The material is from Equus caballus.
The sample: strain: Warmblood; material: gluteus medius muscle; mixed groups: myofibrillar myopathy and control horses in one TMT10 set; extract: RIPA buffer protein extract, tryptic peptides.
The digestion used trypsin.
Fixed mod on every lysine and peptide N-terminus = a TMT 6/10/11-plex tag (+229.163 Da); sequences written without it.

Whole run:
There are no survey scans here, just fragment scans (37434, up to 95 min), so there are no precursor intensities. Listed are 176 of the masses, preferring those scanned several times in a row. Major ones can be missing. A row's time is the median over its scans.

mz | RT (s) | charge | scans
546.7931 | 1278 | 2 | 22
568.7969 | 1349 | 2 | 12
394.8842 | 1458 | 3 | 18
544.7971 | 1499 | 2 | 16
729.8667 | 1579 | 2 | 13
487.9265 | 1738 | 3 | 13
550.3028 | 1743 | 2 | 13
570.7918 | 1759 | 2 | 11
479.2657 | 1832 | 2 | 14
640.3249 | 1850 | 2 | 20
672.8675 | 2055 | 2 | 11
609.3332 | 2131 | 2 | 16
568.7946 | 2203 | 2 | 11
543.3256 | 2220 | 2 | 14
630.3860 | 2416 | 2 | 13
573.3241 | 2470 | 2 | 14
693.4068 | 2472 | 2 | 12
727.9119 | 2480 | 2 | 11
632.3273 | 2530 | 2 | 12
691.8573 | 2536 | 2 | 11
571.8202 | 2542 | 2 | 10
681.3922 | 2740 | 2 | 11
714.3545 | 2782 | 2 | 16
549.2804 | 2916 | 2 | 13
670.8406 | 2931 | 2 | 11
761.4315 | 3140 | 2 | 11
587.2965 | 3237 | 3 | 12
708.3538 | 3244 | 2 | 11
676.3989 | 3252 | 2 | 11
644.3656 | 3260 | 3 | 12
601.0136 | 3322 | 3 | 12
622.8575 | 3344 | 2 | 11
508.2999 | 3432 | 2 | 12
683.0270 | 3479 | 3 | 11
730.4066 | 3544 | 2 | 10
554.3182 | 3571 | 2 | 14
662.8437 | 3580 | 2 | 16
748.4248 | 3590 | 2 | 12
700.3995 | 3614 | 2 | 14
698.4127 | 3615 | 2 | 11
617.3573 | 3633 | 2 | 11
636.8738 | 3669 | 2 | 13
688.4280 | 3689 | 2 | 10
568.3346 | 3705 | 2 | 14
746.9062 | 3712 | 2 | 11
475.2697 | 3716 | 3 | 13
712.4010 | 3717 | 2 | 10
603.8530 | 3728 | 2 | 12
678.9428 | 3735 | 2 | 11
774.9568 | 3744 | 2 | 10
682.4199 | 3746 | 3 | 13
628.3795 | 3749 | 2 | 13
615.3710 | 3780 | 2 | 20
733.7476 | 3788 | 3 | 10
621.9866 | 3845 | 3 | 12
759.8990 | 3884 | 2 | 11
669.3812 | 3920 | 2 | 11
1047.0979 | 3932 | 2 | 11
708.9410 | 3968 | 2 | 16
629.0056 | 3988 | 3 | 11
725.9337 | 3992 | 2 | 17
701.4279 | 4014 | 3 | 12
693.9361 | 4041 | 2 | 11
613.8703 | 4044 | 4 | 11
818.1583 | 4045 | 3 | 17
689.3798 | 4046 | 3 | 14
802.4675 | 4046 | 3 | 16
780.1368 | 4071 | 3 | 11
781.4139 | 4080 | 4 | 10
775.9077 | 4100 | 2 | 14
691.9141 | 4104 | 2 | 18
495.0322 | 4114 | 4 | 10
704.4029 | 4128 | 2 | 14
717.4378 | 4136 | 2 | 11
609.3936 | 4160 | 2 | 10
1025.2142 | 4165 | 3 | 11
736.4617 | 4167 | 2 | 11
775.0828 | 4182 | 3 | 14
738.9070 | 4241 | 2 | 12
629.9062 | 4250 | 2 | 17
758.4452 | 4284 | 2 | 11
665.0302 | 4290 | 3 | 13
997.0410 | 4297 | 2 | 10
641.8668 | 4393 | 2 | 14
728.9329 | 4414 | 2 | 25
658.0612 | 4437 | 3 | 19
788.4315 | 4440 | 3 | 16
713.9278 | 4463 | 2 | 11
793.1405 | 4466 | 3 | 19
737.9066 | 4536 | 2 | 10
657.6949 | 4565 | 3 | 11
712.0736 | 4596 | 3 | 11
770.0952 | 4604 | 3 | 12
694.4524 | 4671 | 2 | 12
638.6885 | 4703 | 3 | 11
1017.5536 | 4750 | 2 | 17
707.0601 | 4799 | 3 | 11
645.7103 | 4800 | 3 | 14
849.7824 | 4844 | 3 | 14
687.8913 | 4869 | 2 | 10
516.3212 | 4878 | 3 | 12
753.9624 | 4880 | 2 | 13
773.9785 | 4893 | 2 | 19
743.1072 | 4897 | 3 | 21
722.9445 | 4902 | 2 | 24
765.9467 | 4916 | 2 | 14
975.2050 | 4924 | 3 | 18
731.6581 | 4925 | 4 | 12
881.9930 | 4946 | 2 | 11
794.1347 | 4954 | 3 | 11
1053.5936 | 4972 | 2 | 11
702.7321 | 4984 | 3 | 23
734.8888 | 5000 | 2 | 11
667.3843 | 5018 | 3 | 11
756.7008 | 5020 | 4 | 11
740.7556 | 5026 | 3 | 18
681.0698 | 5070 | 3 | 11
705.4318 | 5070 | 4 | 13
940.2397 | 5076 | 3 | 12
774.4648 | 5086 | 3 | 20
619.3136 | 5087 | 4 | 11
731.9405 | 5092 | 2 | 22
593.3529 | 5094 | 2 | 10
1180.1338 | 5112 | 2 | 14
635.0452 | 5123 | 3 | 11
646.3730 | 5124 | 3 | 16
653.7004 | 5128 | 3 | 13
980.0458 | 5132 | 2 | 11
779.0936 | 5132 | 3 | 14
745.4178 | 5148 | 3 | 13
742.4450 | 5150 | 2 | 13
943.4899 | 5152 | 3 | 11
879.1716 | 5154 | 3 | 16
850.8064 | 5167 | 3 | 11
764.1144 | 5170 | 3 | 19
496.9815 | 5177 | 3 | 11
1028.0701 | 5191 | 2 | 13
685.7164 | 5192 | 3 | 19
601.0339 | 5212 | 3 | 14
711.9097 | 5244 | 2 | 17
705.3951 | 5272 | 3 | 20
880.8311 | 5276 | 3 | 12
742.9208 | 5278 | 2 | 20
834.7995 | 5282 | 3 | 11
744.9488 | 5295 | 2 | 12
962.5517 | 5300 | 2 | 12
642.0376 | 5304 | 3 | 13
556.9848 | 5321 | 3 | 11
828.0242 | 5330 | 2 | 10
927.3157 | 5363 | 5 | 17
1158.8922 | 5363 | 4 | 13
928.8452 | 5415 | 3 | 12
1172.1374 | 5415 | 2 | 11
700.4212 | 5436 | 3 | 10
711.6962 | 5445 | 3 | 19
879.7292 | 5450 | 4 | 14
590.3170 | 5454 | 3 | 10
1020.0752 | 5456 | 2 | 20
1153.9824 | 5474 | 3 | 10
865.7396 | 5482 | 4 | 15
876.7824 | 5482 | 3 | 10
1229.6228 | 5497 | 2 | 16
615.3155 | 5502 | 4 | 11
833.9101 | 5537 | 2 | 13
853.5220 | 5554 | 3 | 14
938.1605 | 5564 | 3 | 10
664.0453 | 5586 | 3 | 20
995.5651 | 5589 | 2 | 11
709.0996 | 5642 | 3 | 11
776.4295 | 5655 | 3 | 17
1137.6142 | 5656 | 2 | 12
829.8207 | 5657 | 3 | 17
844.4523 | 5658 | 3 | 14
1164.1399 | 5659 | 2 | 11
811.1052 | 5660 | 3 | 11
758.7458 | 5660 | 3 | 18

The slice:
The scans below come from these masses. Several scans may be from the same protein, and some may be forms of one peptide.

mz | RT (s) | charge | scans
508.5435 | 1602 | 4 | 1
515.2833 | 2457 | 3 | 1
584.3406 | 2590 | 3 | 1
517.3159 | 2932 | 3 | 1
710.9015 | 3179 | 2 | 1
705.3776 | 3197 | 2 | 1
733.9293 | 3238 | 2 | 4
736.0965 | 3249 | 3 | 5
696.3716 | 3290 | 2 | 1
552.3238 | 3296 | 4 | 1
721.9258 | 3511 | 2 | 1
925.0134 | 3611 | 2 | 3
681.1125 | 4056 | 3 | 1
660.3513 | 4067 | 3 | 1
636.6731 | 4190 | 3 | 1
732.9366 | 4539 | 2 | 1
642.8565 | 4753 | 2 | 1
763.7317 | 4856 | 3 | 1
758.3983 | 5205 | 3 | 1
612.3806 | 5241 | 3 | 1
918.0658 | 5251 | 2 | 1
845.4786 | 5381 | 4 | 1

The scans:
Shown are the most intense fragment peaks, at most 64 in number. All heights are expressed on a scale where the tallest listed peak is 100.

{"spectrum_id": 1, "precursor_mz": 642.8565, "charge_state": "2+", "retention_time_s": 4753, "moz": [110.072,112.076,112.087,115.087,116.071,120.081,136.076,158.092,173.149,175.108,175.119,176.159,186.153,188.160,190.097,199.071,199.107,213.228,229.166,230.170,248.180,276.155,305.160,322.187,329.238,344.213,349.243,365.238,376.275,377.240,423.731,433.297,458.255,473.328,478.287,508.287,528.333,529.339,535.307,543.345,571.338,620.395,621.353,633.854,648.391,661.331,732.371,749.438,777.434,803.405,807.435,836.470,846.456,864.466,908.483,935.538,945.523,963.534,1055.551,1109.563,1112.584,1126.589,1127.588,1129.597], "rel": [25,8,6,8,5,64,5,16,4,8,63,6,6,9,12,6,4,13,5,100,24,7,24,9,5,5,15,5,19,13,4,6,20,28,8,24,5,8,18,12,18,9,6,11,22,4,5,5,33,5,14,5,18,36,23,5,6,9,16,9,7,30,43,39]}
Peak labels:
175.119,y1 +R
322.187,y2 +F
508.287,y4 +SV
807.435,y7 +GLE
908.483,y8 +T
377.240,b1 +F
478.287,b2 +T
535.307,b3 +G
648.391,b4 +L
777.434,b5 +E
864.466,b6 +S
963.534,b7 +V
158.092,y1-NH3
305.160,y2-NH3
846.456,b6-H2O
945.523,b7-H2O
349.243,a1
620.395,a4
749.438,a5
836.470,a6
935.538,a7
633.854,p-H2O^2
112.087,imm(R-NH3)
120.081,imm(F)
230.170,tag ion
ID: FTGLESVFR, 99%
Protein: 15-oxoprostaglandin 13-reductase (PTGR3, F6W1Z7)

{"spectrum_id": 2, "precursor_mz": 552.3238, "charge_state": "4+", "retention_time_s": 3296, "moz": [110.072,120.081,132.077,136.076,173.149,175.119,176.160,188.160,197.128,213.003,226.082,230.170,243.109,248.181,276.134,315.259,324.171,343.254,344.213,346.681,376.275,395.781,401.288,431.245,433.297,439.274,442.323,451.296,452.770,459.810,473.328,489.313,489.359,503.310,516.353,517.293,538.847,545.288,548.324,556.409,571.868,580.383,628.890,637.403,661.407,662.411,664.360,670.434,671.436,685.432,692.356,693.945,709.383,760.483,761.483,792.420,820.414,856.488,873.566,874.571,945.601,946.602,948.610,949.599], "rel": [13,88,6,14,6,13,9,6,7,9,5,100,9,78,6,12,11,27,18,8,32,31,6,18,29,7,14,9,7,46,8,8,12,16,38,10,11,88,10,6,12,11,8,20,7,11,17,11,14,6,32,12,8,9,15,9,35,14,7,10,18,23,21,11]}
Peak labels:
376.275,y1 +K
395.781,y3^2 +GK
459.810,y4^2 +Q
516.353,y5^2 +L
580.383,y6^2 +Q
637.403,y7^2 +N
693.945,y8^2 +L
344.213,b1 +N
431.245,b2 +S
545.288,b3 +N
692.356,b4 +F
820.414,b5 +Q
451.296,y4-NH3^2
571.868,y6-NH3^2
628.890,y7-NH3^2
685.432,y8-NH3^2
517.293,a3
664.360,a4
792.420,a5
243.109,int NQ
276.134,int FQ
120.081,imm(F)
230.170,tag ion
ID: NSNFQLNQLQGKK, 95%
Protein: Serotransferrin (TF, P27425)

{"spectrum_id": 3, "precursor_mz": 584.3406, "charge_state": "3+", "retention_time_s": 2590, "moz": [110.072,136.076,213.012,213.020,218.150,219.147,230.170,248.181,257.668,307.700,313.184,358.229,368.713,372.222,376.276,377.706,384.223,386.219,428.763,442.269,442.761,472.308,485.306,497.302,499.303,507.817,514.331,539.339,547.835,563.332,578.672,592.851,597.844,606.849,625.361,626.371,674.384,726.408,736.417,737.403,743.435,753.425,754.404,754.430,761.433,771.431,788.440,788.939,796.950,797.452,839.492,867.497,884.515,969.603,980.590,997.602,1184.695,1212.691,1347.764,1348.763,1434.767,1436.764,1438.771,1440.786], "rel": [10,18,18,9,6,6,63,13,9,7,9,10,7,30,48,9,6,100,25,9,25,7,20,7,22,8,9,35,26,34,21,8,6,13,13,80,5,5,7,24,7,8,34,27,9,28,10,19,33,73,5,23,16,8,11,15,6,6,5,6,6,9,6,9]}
Peak labels:
376.276,y1 +K
539.339,y2 +Y
626.371,y3 +S
754.430,y4 +Q
980.590,y6 +II
358.229,b1 +Q
514.331,b2 +R
257.668,b2^2
771.431,b4 +QE
386.219,b4^2
884.515,b5 +I
442.761,b5^2
997.602,b6 +I
499.303,b6^2
563.332,b7^2 +Q
1212.691,b8 +S
606.849,b8^2
736.417,y4-H2O
737.403,y4-NH3
368.713,y4-H2O^2
497.302,b2-NH3
625.361,b3-NH3
313.184,b3-NH3^2
753.425,b4-H2O
754.404,b4-NH3
597.844,b8-H2O^2
743.435,a4
969.603,a6
1184.695,a8
578.672,p-NH3^3
442.269,int IIQS
136.076,imm(Y)
230.170,tag ion
ID: QRQEIIQSYK, 99%
Protein: Annexin (ANXA6, F6W787)

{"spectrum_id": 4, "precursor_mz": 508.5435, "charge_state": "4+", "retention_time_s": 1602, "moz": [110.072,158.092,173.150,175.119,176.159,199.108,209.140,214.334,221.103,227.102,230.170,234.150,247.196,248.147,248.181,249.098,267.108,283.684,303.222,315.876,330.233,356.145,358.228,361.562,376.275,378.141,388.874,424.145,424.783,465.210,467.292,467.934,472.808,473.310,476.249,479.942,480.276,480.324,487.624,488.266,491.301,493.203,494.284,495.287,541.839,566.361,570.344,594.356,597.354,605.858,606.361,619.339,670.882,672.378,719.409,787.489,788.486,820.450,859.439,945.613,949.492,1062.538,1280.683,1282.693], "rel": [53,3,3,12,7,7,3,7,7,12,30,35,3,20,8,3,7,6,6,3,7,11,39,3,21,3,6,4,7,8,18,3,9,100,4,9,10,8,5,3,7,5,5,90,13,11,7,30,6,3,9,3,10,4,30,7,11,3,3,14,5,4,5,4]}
Peak labels:
376.275,y1 +K
491.301,y2 +D
424.783,y3^2 +K
945.613,y4 +P
473.310,y4^2
315.876,y4^3
541.839,y5^2 +H
361.562,y5^3
606.361,y6^2 +E
670.882,y7^2 +E
719.409,y8^2 +P
479.942,y8^3
358.228,b1 +Q
495.287,b2 +H
248.147,b2^2
594.356,b3 +V
820.450,b5 +PE
949.492,b6 +E
597.354,y6-H2O^2
330.233,a1
467.292,a2
566.361,a3
199.108,int PE-CO
227.102,int PE
249.098,int EH-H2O
267.108,int EH
356.145,int PEE
493.203,int PEEH
570.344,int PKD
110.072,imm(H)
230.170,tag ion
480.276,y8^3 13C
ID: QHVPEEHPKDK, 99%
Protein: Protein unc-45 homolog B (UNC45B, F7AY21)

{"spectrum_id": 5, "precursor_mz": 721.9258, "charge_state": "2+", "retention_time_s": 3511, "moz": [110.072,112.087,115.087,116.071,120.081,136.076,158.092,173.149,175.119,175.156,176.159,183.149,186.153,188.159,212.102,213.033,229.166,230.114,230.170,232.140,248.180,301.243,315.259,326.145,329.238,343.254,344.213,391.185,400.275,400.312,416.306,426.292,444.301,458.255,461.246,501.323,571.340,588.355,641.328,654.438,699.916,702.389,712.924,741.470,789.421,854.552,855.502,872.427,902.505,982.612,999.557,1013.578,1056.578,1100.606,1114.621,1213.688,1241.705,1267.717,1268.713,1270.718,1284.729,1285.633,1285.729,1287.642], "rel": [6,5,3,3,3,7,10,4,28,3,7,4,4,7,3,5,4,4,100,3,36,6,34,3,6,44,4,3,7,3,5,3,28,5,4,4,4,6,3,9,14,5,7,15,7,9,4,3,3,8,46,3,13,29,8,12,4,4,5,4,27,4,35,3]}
Peak labels:
175.119,y1 +R
232.140,y2 +G
461.246,y4 +TQ
702.389,y6 +LQ
789.421,y7 +S
902.505,y8 +L
999.557,y9 +P
1100.606,y10 +T
343.254,b1 +I
444.301,b2 +T
654.438,b4 +PL
741.470,b5 +S
854.552,b6 +L
982.612,b7 +Q
158.092,y1-NH3
426.292,b2-H2O
315.259,a1
416.306,a2
712.924,p-H2O^2
212.102,int QT-H2O
230.114,int QT
112.087,imm(R-NH3)
230.170,tag ion
ID: ITPLSLQTQGR, 99%
Protein: Protein 4.1 (EPB41L2, A0A3Q2LMX0)

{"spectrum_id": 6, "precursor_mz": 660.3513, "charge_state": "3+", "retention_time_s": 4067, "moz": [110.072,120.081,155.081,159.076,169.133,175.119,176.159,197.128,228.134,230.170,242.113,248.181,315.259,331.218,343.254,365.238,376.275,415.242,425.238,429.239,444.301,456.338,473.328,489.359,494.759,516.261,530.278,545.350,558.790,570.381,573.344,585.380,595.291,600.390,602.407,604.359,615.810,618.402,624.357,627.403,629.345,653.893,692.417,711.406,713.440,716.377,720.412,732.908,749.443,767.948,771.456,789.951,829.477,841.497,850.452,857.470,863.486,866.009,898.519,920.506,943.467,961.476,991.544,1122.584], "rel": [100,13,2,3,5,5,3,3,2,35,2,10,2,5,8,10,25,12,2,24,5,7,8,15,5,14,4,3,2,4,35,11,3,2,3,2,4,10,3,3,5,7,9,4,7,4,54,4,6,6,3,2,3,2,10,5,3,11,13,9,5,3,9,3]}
Peak labels:
376.275,y1 +K
489.359,y2 +L
618.402,y3 +E
749.443,y4 +M
863.486,y5 +N
920.506,y6 +G
991.544,y7 +A
1122.584,y8 +M
331.218,b1 +T
444.301,b2 +I
573.344,b3 +E
720.412,b4 +F
857.470,b5 +H
429.239,b5^2
494.759,b6^2 +M
530.278,b7^2 +A
558.790,b8^2 +G
615.810,b9^2 +N
600.390,y3-H2O
545.350,a3
692.417,a4
829.477,a5
110.072,imm(H)
120.081,imm(F)
230.170,tag ion
ID: TIEFHMAGNMELK, 99%
Protein: Beta-sarcoglycan (SGCB, A0A9L0RBS9)

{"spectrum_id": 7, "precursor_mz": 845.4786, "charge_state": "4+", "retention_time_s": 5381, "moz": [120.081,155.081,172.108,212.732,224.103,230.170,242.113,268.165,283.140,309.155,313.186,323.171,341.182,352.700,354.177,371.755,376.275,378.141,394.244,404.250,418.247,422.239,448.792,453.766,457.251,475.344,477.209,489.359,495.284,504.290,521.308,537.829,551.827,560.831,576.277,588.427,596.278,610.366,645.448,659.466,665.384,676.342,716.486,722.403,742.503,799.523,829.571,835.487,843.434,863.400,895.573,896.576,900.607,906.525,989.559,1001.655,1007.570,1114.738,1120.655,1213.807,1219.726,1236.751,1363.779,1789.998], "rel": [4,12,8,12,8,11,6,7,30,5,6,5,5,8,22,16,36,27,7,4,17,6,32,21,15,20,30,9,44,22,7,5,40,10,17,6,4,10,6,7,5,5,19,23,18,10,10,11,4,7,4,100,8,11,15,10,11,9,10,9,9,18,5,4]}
Peak labels:
376.275,y1 +K
475.344,y2 +V
588.427,y3 +L
645.448,y4 +G
742.503,y5 +P
371.755,y5^2
799.523,y6 +G
896.576,y7 +P
448.792,y7^2
1236.751,y11
665.384,b5
722.403,b6 +G
835.487,b7 +I
906.525,b8 +A
1007.570,b9 +T
1120.655,b10 +L
1219.726,b11 +V
1363.779,b13 +SG
1789.998,b19
610.366,y11-NH3^2
989.559,b9-H2O
155.081,int PG
224.103,int PSG-H2O
242.113,int PSG
268.165,int PGL
283.140,int PGQ
309.155,int PGPG
341.182,int PGSV
354.177,int APGQ
422.239,int PGPGL
521.308,int PGPGLV
230.170,tag ion
ID: GPPPSGIATLVSGIAGGGAPGQAPGSVPGPGLVK, 99%
Protein: Dynactin subunit 1 (DCTN1, A0A9L0R6E0)

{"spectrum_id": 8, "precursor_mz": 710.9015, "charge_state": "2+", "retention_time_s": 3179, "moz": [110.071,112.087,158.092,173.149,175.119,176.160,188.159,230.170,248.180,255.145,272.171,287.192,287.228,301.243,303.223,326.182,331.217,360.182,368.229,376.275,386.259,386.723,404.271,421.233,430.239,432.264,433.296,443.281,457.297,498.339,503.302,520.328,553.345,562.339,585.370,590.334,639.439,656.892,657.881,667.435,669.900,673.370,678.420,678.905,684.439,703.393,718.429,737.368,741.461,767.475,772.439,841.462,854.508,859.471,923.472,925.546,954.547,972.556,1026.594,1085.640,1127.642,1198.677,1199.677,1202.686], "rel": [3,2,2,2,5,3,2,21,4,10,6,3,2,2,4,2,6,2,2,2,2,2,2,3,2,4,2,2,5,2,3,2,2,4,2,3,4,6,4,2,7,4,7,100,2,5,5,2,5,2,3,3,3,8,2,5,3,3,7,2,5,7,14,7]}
Peak labels:
175.119,y1 +R
272.171,y2 +P
498.339,y4 +IL
585.370,y5 +S
684.439,y6 +V
331.217,b1 +T
432.264,b2 +T
503.302,b3 +A
590.334,b4 +S
737.368,b5 +M[+15.9949]
923.472,b7 +VS
158.092,y1-NH3
255.145,y2-NH3
368.229,y3-NH3
767.475,y7-CH4SO
854.508,y8-CH4SO
925.546,y9-CH4SO
1026.594,y10-CH4SO
673.370,b5-CH4SO
772.439,b6-CH4SO
859.471,b7-CH4SO
972.556,b8-CH4SO
1085.640,b9-CH4SO
303.223,a1
404.271,a2
562.339,a4
678.905,p-CH4SO^2
112.087,imm(R-NH3)
230.170,tag ion
ID: TTASM[+15.9949]VSILPR, 99%
Protein: Secernin-2 (SCRN2, F7BCV1)

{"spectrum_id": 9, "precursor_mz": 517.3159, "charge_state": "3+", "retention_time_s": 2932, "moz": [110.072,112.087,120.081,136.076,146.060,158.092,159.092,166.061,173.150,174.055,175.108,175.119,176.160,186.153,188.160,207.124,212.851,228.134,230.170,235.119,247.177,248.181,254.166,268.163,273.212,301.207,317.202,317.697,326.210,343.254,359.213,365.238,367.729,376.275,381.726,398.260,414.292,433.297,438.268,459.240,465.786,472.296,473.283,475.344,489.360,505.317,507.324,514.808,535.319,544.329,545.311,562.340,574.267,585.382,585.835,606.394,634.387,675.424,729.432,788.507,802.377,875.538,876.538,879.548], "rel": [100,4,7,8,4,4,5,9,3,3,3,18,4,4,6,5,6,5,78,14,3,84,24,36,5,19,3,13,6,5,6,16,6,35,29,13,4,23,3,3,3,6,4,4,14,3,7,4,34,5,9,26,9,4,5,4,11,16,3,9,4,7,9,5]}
Peak labels:
376.275,y1 +K
433.297,y2 +G
562.340,y3 +E
675.424,y4 +I
788.507,y5 +L
301.207,b1 +A
398.260,b2 +P
535.319,b3 +H
268.163,b3^2
634.387,b4 +V
317.697,b4^2
381.726,b5^2 +Q
875.538,b6 +L
438.268,b6^2
544.329,y3-H2O
545.311,y3-NH3
273.212,a1
507.324,a3
606.394,a4
207.124,int PH-CO
228.134,int VQ
235.119,int PH
110.072,imm(H)
230.170,tag ion
ID: APHVQLIEGK, 99%
Protein: Protein 4.1 (EPB41L2, A0A3Q2LMX0)

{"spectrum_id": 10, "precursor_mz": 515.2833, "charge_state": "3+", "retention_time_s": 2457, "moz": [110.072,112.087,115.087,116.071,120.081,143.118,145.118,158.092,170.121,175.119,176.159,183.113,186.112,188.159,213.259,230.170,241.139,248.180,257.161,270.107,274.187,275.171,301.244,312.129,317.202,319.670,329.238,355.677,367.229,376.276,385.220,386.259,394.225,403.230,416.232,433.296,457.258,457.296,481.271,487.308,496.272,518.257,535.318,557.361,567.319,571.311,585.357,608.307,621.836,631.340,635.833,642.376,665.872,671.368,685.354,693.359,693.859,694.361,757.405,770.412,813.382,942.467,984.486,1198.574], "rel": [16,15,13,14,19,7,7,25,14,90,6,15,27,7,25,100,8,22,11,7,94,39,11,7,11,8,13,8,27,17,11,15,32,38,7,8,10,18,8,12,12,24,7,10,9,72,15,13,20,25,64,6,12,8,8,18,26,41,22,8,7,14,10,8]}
Peak labels:
175.119,y1 +R
274.187,y2 +V
403.230,y3 +E
518.257,y4 +D
631.340,y5 +L
394.225,y6^2 +R
608.307,y12^2
329.238,b1 +V
386.259,b2 +G
457.296,b3 +A
585.357,b5 +GA
642.376,b6 +G
757.405,b7 +D
457.258,b8^2 +R
571.311,b10^2 +LD
635.833,b11^2 +E
158.092,y1-NH3
257.161,y2-NH3
385.220,y3-H2O
770.412,y6-NH3
942.467,y8-NH3
1198.574,y12-NH3
301.244,a1
557.361,a5
112.087,imm(R-NH3)
230.170,tag ion
ID: VGAGAGDRLDEVR, 99%
Protein: Apolipoprotein E (APOE, F6VBP9)

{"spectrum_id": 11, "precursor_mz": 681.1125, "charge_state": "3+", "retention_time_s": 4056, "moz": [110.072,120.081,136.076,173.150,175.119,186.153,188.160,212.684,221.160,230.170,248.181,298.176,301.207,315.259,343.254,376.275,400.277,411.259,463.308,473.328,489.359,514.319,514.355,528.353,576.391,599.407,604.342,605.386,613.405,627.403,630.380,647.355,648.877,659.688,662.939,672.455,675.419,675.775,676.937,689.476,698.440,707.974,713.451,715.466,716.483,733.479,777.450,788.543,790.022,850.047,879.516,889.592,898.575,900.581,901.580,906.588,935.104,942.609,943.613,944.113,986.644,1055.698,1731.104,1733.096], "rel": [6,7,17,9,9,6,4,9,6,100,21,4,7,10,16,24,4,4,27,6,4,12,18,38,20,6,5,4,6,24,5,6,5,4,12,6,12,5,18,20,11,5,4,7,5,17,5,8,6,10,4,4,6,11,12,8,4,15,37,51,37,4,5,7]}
Peak labels:
376.275,y1 +K
463.308,y2 +S
576.391,y3 +I
689.476,y4 +I
788.543,y5 +V
889.592,y6 +T
986.644,y7 +P
672.455,y8^2 +K
707.974,y9^2 +A
850.047,y12^2 +GNL
343.254,b1 +L
400.277,b2 +G
514.319,b3 +N
627.403,b4 +L
698.440,b5 +A
1055.698,b6 +K
528.353,b6^2
676.937,b9^2 +PTV
733.479,b10^2 +I
790.022,b11^2 +I
315.259,a1
599.407,a4
298.176,int PTV
411.259,int PTVI
230.170,tag ion
ID: LGNLAKPTVIISK, 99%
Protein: Peripheral myelin protein 2 (PMP2, F7BLJ9)

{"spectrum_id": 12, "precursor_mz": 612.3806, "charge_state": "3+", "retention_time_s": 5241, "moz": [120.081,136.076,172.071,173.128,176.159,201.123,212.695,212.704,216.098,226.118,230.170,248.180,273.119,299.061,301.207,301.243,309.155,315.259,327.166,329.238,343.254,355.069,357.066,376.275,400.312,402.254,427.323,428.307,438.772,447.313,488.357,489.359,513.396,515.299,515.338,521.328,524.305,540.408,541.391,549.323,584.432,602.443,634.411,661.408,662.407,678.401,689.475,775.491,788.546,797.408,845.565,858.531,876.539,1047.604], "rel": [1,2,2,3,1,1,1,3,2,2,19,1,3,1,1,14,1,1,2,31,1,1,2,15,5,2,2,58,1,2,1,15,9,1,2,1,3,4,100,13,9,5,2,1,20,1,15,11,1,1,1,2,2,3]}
Peak labels:
376.275,y1 +K
489.359,y2 +L
602.443,y3 +L
689.475,y4 +S
788.546,y5 +V
845.565,y6 +G
301.207,b1 +A
402.254,b2 +T
549.323,b3 +F
662.407,b4 +I
775.491,b5 +I
876.539,b6 +T
1047.604,b8 +NG
584.432,y3-H2O
858.531,b6-H2O
521.328,a3
634.411,a4
273.119,int TNG
120.081,imm(F)
230.170,tag ion
ID: ATFIITNGVSLLK, 99%
Protein: Protein unc-45 homolog B (UNC45B, F7AY21)

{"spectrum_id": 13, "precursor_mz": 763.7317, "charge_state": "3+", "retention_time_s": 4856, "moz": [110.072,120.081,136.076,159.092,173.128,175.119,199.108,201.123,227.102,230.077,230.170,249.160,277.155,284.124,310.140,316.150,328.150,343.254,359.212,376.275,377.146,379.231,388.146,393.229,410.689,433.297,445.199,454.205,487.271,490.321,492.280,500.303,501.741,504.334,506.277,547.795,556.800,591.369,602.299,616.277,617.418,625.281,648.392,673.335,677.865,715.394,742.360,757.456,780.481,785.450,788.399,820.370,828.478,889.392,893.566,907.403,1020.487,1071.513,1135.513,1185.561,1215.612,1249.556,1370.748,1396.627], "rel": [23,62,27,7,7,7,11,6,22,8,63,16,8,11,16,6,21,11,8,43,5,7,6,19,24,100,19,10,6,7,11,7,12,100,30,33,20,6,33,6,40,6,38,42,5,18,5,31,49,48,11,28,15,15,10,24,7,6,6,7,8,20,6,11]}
Peak labels:
376.275,y1 +K
433.297,y2 +G
504.334,y3 +A
617.418,y4 +I
780.481,y5 +Y
893.566,y6 +I
487.271,b3 +GEA
602.299,b4 +D
673.335,b5 +A
820.370,b6 +M[+15.9949]
907.403,b7 +S
1020.487,b8 +L
1135.513,b9 +D
1249.556,b11 +GG
1396.627,b12 +F
889.392,b7-H2O
1071.513,b9-CH4SO
1185.561,b11-CH4SO
173.128,int SL-CO
201.123,int SL
230.077,int DGG
249.160,int IY-CO
277.155,int IY
316.150,int SLD
377.146,int DGGF
120.081,imm(F)
136.076,imm(Y)
230.170,tag ion
ID: GEADAM[+15.9949]SLDGGFIYIAGK, 99%
Protein: Serotransferrin (TF, P27425)

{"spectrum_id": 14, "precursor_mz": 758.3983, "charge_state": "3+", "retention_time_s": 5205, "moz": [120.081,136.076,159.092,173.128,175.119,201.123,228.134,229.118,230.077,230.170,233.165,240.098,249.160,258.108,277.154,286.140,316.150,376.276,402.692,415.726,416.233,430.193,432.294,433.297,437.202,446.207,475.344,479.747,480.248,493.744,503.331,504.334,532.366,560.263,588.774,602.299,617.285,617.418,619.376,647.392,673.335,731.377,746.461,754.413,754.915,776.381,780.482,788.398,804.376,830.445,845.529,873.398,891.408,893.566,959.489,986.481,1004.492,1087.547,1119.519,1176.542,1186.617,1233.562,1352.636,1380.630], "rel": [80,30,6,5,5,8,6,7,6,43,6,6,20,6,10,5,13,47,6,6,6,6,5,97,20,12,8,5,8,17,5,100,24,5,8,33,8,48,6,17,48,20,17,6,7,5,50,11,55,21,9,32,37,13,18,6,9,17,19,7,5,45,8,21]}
Relative to scan 13, the neutral mass is about 16.00 Da lighter. Recurring here: scan 13's b4, b5, y1, y2, y3, y4, y5 and y6. Moved by the same mass: that scan's b6 to 804.376, b7 to 891.408, b8 to 1004.492, b9 to 1119.519, b11 to 1233.562.
Peak labels:
376.276,y1 +K
433.297,y2 +G
504.334,y3 +A
617.418,y4 +I
780.482,y5 +Y
893.566,y6 +I
416.233,b2 +GE
602.299,b4 +AD
673.335,b5 +A
804.376,b6 +M
891.408,b7 +S
1004.492,b8 +L
1119.519,b9 +D
1176.542,b10 +G
1233.562,b11 +G
1380.630,b12 +F
873.398,b7-H2O
986.481,b8-H2O
776.381,a6
1352.636,a12
173.128,int SL-CO
201.123,int SL
229.118,int LD
230.077,int DGG
249.160,int IY-CO
258.108,int ADA
277.154,int IY
286.140,int LDG
316.150,int SLD
120.081,imm(F)
136.076,imm(Y)
230.170,tag ion
ID: GEADAMSLDGGFIYIAGK, 99%
Protein: Serotransferrin (TF, P27425)

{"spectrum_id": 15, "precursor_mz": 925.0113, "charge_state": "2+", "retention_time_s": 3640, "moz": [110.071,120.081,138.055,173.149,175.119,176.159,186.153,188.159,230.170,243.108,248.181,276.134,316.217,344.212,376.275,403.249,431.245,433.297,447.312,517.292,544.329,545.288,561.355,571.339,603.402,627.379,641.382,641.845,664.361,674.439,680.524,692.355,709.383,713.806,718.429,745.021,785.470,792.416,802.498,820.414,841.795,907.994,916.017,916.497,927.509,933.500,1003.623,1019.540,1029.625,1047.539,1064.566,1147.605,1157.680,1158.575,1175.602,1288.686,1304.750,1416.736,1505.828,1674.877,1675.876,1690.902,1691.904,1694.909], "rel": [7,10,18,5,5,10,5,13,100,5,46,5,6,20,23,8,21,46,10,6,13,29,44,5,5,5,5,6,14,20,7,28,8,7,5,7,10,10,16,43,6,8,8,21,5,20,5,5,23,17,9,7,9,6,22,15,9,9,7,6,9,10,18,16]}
Relative to scan 2, this peptide measures about 357.26 Da lighter. The peaks in common include scan 2's b1, b2, b3, b4, b5 and y1.
Peak labels:
376.275,y1 +K
433.297,y2 +G
561.355,y3 +Q
674.439,y4 +L
802.498,y5 +Q
1029.625,y7 +LN
1157.680,y8 +Q
1304.750,y9 +F
1505.828,y11 +SN
344.212,b1 +N
431.245,b2 +S
545.288,b3 +N
692.355,b4 +F
820.414,b5 +Q
933.500,b6 +L
1047.539,b7 +N
1175.602,b8 +Q
1288.686,b9 +L
1416.736,b10 +Q
544.329,y3-NH3
785.470,y5-NH3
1158.575,b8-NH3
316.217,a1
403.249,a2
517.292,a3
664.361,a4
792.416,a5
1019.540,a7
1147.605,a8
916.017,p-H2O^2
243.108,int NQ
276.134,int FQ
120.081,imm(F)
230.170,tag ion
ID: NSNFQLNQLQGK, 99%
Protein: Serotransferrin (TF, P27425)

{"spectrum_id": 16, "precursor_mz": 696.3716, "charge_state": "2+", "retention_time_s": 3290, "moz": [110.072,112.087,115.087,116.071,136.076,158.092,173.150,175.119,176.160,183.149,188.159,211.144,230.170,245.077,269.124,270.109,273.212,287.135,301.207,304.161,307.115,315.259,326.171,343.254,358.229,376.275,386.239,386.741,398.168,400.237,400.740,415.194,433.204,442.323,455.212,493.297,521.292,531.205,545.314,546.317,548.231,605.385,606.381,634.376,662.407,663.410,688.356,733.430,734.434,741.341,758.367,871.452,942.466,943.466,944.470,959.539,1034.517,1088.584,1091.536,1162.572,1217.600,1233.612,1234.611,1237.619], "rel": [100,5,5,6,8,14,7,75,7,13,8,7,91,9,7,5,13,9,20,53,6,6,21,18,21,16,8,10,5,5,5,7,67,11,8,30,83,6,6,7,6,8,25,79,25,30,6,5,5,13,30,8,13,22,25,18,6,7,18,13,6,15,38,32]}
Peak labels:
175.119,y1 +R
304.161,y2 +E
433.204,y3 +E
548.231,y4 +D
758.367,y6 +PI
871.452,y7 +I
1034.517,y8 +Y
1091.536,y9 +G
301.207,b1 +A
358.229,b2 +G
521.292,b3 +Y
634.376,b4 +I
959.539,b7 +PID
1088.584,b8 +E
158.092,y1-NH3
287.135,y2-NH3
415.194,y3-H2O
531.205,y4-NH3
741.341,y6-NH3
273.212,a1
493.297,a3
606.381,a4
183.149,int IP-CO
211.144,int IP
245.077,int DE
326.171,int PID
455.212,int PIDE
112.087,imm(R-NH3)
136.076,imm(Y)
230.170,tag ion
ID: AGYIPIDEER, 99%
Protein: Beta-sarcoglycan (SGCB, A0A9L0RBS9)

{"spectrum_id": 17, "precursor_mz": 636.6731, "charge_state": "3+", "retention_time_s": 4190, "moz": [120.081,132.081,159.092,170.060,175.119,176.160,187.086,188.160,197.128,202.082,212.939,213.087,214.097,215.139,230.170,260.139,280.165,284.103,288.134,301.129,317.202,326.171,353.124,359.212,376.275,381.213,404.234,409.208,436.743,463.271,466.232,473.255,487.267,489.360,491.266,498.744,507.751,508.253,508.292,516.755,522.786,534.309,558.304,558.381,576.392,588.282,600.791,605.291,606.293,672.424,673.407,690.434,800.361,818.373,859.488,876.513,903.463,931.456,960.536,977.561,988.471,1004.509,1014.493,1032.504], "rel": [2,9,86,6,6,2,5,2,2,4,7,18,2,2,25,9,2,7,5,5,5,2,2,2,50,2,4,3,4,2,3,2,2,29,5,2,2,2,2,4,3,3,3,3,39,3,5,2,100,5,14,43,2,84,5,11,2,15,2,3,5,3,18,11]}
Peak labels:
376.275,y1 +K
489.360,y2 +L
576.392,y3 +S
690.434,y4 +N
876.513,y5 +W
977.561,y6 +T
317.202,b1 +S
404.234,b2 +S
491.266,b3 +S
606.293,b4 +D
818.373,b6 +PD
931.456,b7 +L
1032.504,b8 +T
558.381,y3-H2O
672.424,y4-H2O
673.407,y4-NH3
859.488,y5-NH3
960.536,y6-NH3
473.255,b3-H2O
588.282,b4-H2O
800.361,b6-H2O
1014.493,b8-H2O
463.271,a3
903.463,a7
1004.509,a8
197.128,int LT-H2O
202.082,int NS
213.087,int DP
215.139,int LT
260.139,int TW-CO
288.134,int TW
301.129,int WN
326.171,int PDL
159.092,imm(W)
230.170,tag ion
ID: SSSDPDLTWNSLK, 99%
Protein: Serotransferrin (TF, P27425)

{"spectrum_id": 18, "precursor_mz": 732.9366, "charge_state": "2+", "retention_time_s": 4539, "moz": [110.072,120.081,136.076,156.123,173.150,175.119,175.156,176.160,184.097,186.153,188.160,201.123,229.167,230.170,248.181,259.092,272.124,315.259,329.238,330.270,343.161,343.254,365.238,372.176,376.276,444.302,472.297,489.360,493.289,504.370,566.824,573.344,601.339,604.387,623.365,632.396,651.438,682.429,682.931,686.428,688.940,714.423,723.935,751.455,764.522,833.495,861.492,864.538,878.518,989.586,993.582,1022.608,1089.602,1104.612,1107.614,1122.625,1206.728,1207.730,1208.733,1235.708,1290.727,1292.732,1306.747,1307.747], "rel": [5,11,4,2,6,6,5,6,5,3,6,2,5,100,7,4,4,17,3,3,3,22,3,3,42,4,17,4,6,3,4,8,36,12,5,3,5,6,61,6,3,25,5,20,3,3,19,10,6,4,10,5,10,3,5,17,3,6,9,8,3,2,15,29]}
Peak labels:
376.276,y1 +K
489.360,y2 +I
1122.625,y9
343.254,b1 +I
604.387,b4 +FGG
861.492,b7 +SVA
1089.602,b9 +DI
1104.612,y9-H2O
472.297,b2-H2O
315.259,a1
723.935,p-H2O^2
120.081,imm(F)
230.170,tag ion
ID: IFGGSVADIK, 99%
Protein: Complement C1s subcomponent (C1S, A0A9L0SXE9)

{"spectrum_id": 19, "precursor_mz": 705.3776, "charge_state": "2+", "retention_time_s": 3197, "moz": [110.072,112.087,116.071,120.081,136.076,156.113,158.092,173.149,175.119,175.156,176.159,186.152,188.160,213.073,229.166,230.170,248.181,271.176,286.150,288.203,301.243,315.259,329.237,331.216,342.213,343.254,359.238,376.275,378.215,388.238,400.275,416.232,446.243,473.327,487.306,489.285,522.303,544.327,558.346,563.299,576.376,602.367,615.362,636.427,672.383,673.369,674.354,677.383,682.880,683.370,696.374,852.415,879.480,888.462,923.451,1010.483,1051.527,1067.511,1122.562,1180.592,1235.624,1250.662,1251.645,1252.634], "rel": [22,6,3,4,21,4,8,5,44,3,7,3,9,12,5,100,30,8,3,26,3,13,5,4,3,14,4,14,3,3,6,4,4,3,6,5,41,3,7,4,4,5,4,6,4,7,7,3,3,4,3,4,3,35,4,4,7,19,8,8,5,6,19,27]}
Peak labels:
175.119,y1 +R
288.203,y2 +L
359.238,y3 +A
522.303,y4 +Y
852.415,y8
923.451,y9 +A
1010.483,y10 +S
1067.511,y11 +G
343.254,b1 +L
400.275,b2 +G
487.306,b3 +S
558.346,b4 +A
615.362,b5 +G
672.383,b6 +G
888.462,b8 +TD
1051.527,b9 +Y
1122.562,b10 +A
158.092,y1-NH3
271.176,y2-NH3
342.213,y3-NH3
315.259,a1
696.374,p-H2O^2
112.087,imm(R-NH3)
136.076,imm(Y)
230.170,tag ion
ID: LGSAGGTDYALR, 99%
Protein: Protein unc-45 homolog B (UNC45B, F7AY21)

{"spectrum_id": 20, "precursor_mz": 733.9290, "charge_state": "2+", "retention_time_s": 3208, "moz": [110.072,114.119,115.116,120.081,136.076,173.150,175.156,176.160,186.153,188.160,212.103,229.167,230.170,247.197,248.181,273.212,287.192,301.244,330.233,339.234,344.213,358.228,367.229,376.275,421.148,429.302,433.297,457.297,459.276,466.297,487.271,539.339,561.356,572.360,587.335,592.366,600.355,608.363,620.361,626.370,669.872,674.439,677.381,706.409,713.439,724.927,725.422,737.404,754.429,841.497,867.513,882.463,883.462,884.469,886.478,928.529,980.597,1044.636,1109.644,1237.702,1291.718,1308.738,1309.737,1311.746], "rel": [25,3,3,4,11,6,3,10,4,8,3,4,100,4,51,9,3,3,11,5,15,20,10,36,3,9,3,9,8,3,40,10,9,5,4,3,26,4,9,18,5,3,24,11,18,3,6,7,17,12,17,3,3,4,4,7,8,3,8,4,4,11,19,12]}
Compared with scan 3, this peptide measures about 284.16 Da lighter. Shared peaks include scan 3's b1, y1, y2, y3, y4 and y6. Moved by the same mass: that scan's b4 to 487.271 (b2 here), b5 to 600.355 (b3 here), b6 to 713.439 (b4 here), b8 to 928.529 (b6 here).
Peak labels:
376.275,y1 +K
539.339,y2 +Y
626.370,y3 +S
754.429,y4 +Q
867.513,y5 +I
980.597,y6 +I
1109.644,y7 +E
358.228,b1 +Q
487.271,b2 +E
600.355,b3 +I
713.439,b4 +I
841.497,b5 +Q
928.529,b6 +S
608.363,y3-H2O
737.404,y4-NH3
330.233,a1
459.276,a2
572.360,a3
724.927,p-H2O^2
725.422,p-NH3^2
136.076,imm(Y)
230.170,tag ion
ID: QEIIQSYK, 99%
Protein: Annexin (ANXA6, F6W787)

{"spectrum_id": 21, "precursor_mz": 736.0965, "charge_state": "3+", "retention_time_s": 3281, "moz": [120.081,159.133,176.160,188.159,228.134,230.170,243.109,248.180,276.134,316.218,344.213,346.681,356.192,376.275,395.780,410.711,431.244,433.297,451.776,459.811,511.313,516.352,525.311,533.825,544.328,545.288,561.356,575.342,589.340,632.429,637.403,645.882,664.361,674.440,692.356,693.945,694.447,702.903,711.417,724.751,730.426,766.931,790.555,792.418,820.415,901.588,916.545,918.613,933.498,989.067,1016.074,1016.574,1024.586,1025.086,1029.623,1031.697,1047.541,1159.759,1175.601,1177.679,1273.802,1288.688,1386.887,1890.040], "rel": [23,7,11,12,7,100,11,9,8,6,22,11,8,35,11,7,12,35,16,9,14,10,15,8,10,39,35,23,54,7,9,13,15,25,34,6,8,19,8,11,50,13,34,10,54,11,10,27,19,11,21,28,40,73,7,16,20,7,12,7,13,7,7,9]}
The same neutral mass as scan 2, in a different charge state and at about the same time. The peaks in common include scan 2's b4, b5, y1, y3^2, y4^2, y5^2, y7^2 and y8^2.
Peak labels:
376.275,y1 +K
790.555,y3 +GK
395.780,y3^2
918.613,y4 +Q
459.811,y4^2
1031.697,y5 +L
516.352,y5^2
1159.759,y6 +Q
1273.802,y7 +N
637.403,y7^2
1386.887,y8 +L
693.945,y8^2
344.213,b1 +N
431.244,b2 +S
545.288,b3 +N
692.356,b4 +F
820.415,b5 +Q
933.498,b6 +L
1047.541,b7 +N
1175.601,b8 +Q
1288.688,b9 +L
901.588,y4-NH3
316.218,a1
664.361,a4
792.418,a5
730.426,p-NH3^3
228.134,int LN
243.109,int NQ
276.134,int FQ
356.192,int QLN
120.081,imm(F)
230.170,tag ion
694.447,y8^2 13C
ID: NSNFQLNQLQGKK, 99%
Protein: Serotransferrin (TF, P27425)

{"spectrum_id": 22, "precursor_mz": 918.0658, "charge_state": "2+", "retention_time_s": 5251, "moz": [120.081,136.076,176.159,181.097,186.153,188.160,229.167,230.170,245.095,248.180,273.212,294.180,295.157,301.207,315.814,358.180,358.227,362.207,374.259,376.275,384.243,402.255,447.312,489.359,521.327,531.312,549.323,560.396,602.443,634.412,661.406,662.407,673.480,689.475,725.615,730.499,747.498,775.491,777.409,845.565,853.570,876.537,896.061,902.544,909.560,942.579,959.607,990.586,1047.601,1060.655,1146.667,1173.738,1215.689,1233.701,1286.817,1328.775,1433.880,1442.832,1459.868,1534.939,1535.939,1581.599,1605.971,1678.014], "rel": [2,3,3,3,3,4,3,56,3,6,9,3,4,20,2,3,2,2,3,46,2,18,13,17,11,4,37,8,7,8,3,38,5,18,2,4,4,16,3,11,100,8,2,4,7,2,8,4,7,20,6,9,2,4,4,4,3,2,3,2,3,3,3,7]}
Same neutral mass as scan 12, in a different charge state and at about the same time. Recurring here: scan 12's b5, b6, b8, y1, y2, y3, y4 and y6.
Peak labels:
376.275,y1 +K
489.359,y2 +L
602.443,y3 +L
689.475,y4 +S
845.565,y6 +GV
959.607,y7 +N
1060.655,y8 +T
1173.738,y9 +I
1286.817,y10 +I
1433.880,y11 +F
1534.939,y12 +T
301.207,b1 +A
402.255,b2 +T
549.323,b3 +F
662.407,b4 +I
775.491,b5 +I
876.537,b6 +T
990.586,b7 +N
1047.601,b8 +G
1146.667,b9 +V
1233.701,b10 +S
1459.868,b12 +LL
942.579,y7-NH3
384.243,b2-H2O
531.312,b3-H2O
1215.689,b10-H2O
1328.775,b11-H2O
1442.832,b12-NH3
273.212,a1
374.259,a2
521.327,a3
634.412,a4
747.498,a5
909.560,p-NH3^2
362.207,int TFI
120.081,imm(F)
230.170,tag ion
1535.939,y12 13C
ID: ATFIITNGVSLLK, 99%
Protein: Protein unc-45 homolog B (UNC45B, F7AY21)

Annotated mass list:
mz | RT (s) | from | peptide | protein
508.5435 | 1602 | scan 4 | QHVPEEHPKDK | UNC45B
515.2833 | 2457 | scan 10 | VGAGAGDRLDEVR | APOE
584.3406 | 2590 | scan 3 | QRQEIIQSYK | ANXA6
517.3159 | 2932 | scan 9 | APHVQLIEGK | EPB41L2
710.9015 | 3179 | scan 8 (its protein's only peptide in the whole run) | TTASM[+15.9949]VSILPR | SCRN2 (rests on one peptide)
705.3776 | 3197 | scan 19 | LGSAGGTDYALR | UNC45B
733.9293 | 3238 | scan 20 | QEIIQSYK | ANXA6
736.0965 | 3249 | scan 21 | NSNFQLNQLQGKK | TF
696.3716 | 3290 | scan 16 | AGYIPIDEER | SGCB
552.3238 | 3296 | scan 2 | NSNFQLNQLQGKK | TF
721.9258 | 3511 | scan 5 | ITPLSLQTQGR | EPB41L2
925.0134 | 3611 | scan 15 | NSNFQLNQLQGK | TF
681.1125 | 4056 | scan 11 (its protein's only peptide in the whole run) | LGNLAKPTVIISK | PMP2 (rests on one peptide)
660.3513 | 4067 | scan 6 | TIEFHMAGNMELK | SGCB
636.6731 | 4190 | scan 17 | SSSDPDLTWNSLK | TF
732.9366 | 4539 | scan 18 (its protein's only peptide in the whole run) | IFGGSVADIK | C1S (rests on one peptide)
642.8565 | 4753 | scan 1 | FTGLESVFR | PTGR3
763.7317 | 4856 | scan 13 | GEADAM[+15.9949]SLDGGFIYIAGK | TF
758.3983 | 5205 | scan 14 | GEADAMSLDGGFIYIAGK | TF
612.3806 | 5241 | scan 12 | ATFIITNGVSLLK | UNC45B
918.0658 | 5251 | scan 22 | ATFIITNGVSLLK | UNC45B
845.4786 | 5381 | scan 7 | GPPPSGIATLVSGIAGGGAPGQAPGSVPGPGLVK | DCTN1

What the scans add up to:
- Scans 2, 13, 14, 15, 17 and 21: 4 peptides of Serotransferrin (TF, P27425). These scans cover residues 120-132, 405-422 and 457-469 of its 706 residues.
- Scans 3 and 20: 2 peptides of Annexin (ANXA6, F6W787). These scans cover residues 54-63 of its 667 residues.
- Scans 4, 12, 19 and 22: 3 peptides of Protein unc-45 homolog B (UNC45B, F7AY21). These scans cover residues 455-467, 489-500 and 604-614 of its 931 residues.
- Scans 5 and 9: 2 peptides of Protein 4.1 (EPB41L2, A0A3Q2LMX0). These scans cover residues 594-603 and 664-674 of its 1105 residues.
- Scans 6 and 16: 2 peptides of Beta-sarcoglycan (SGCB, A0A9L0RBS9). These scans cover residues 45-54 and 241-253 of its 321 residues.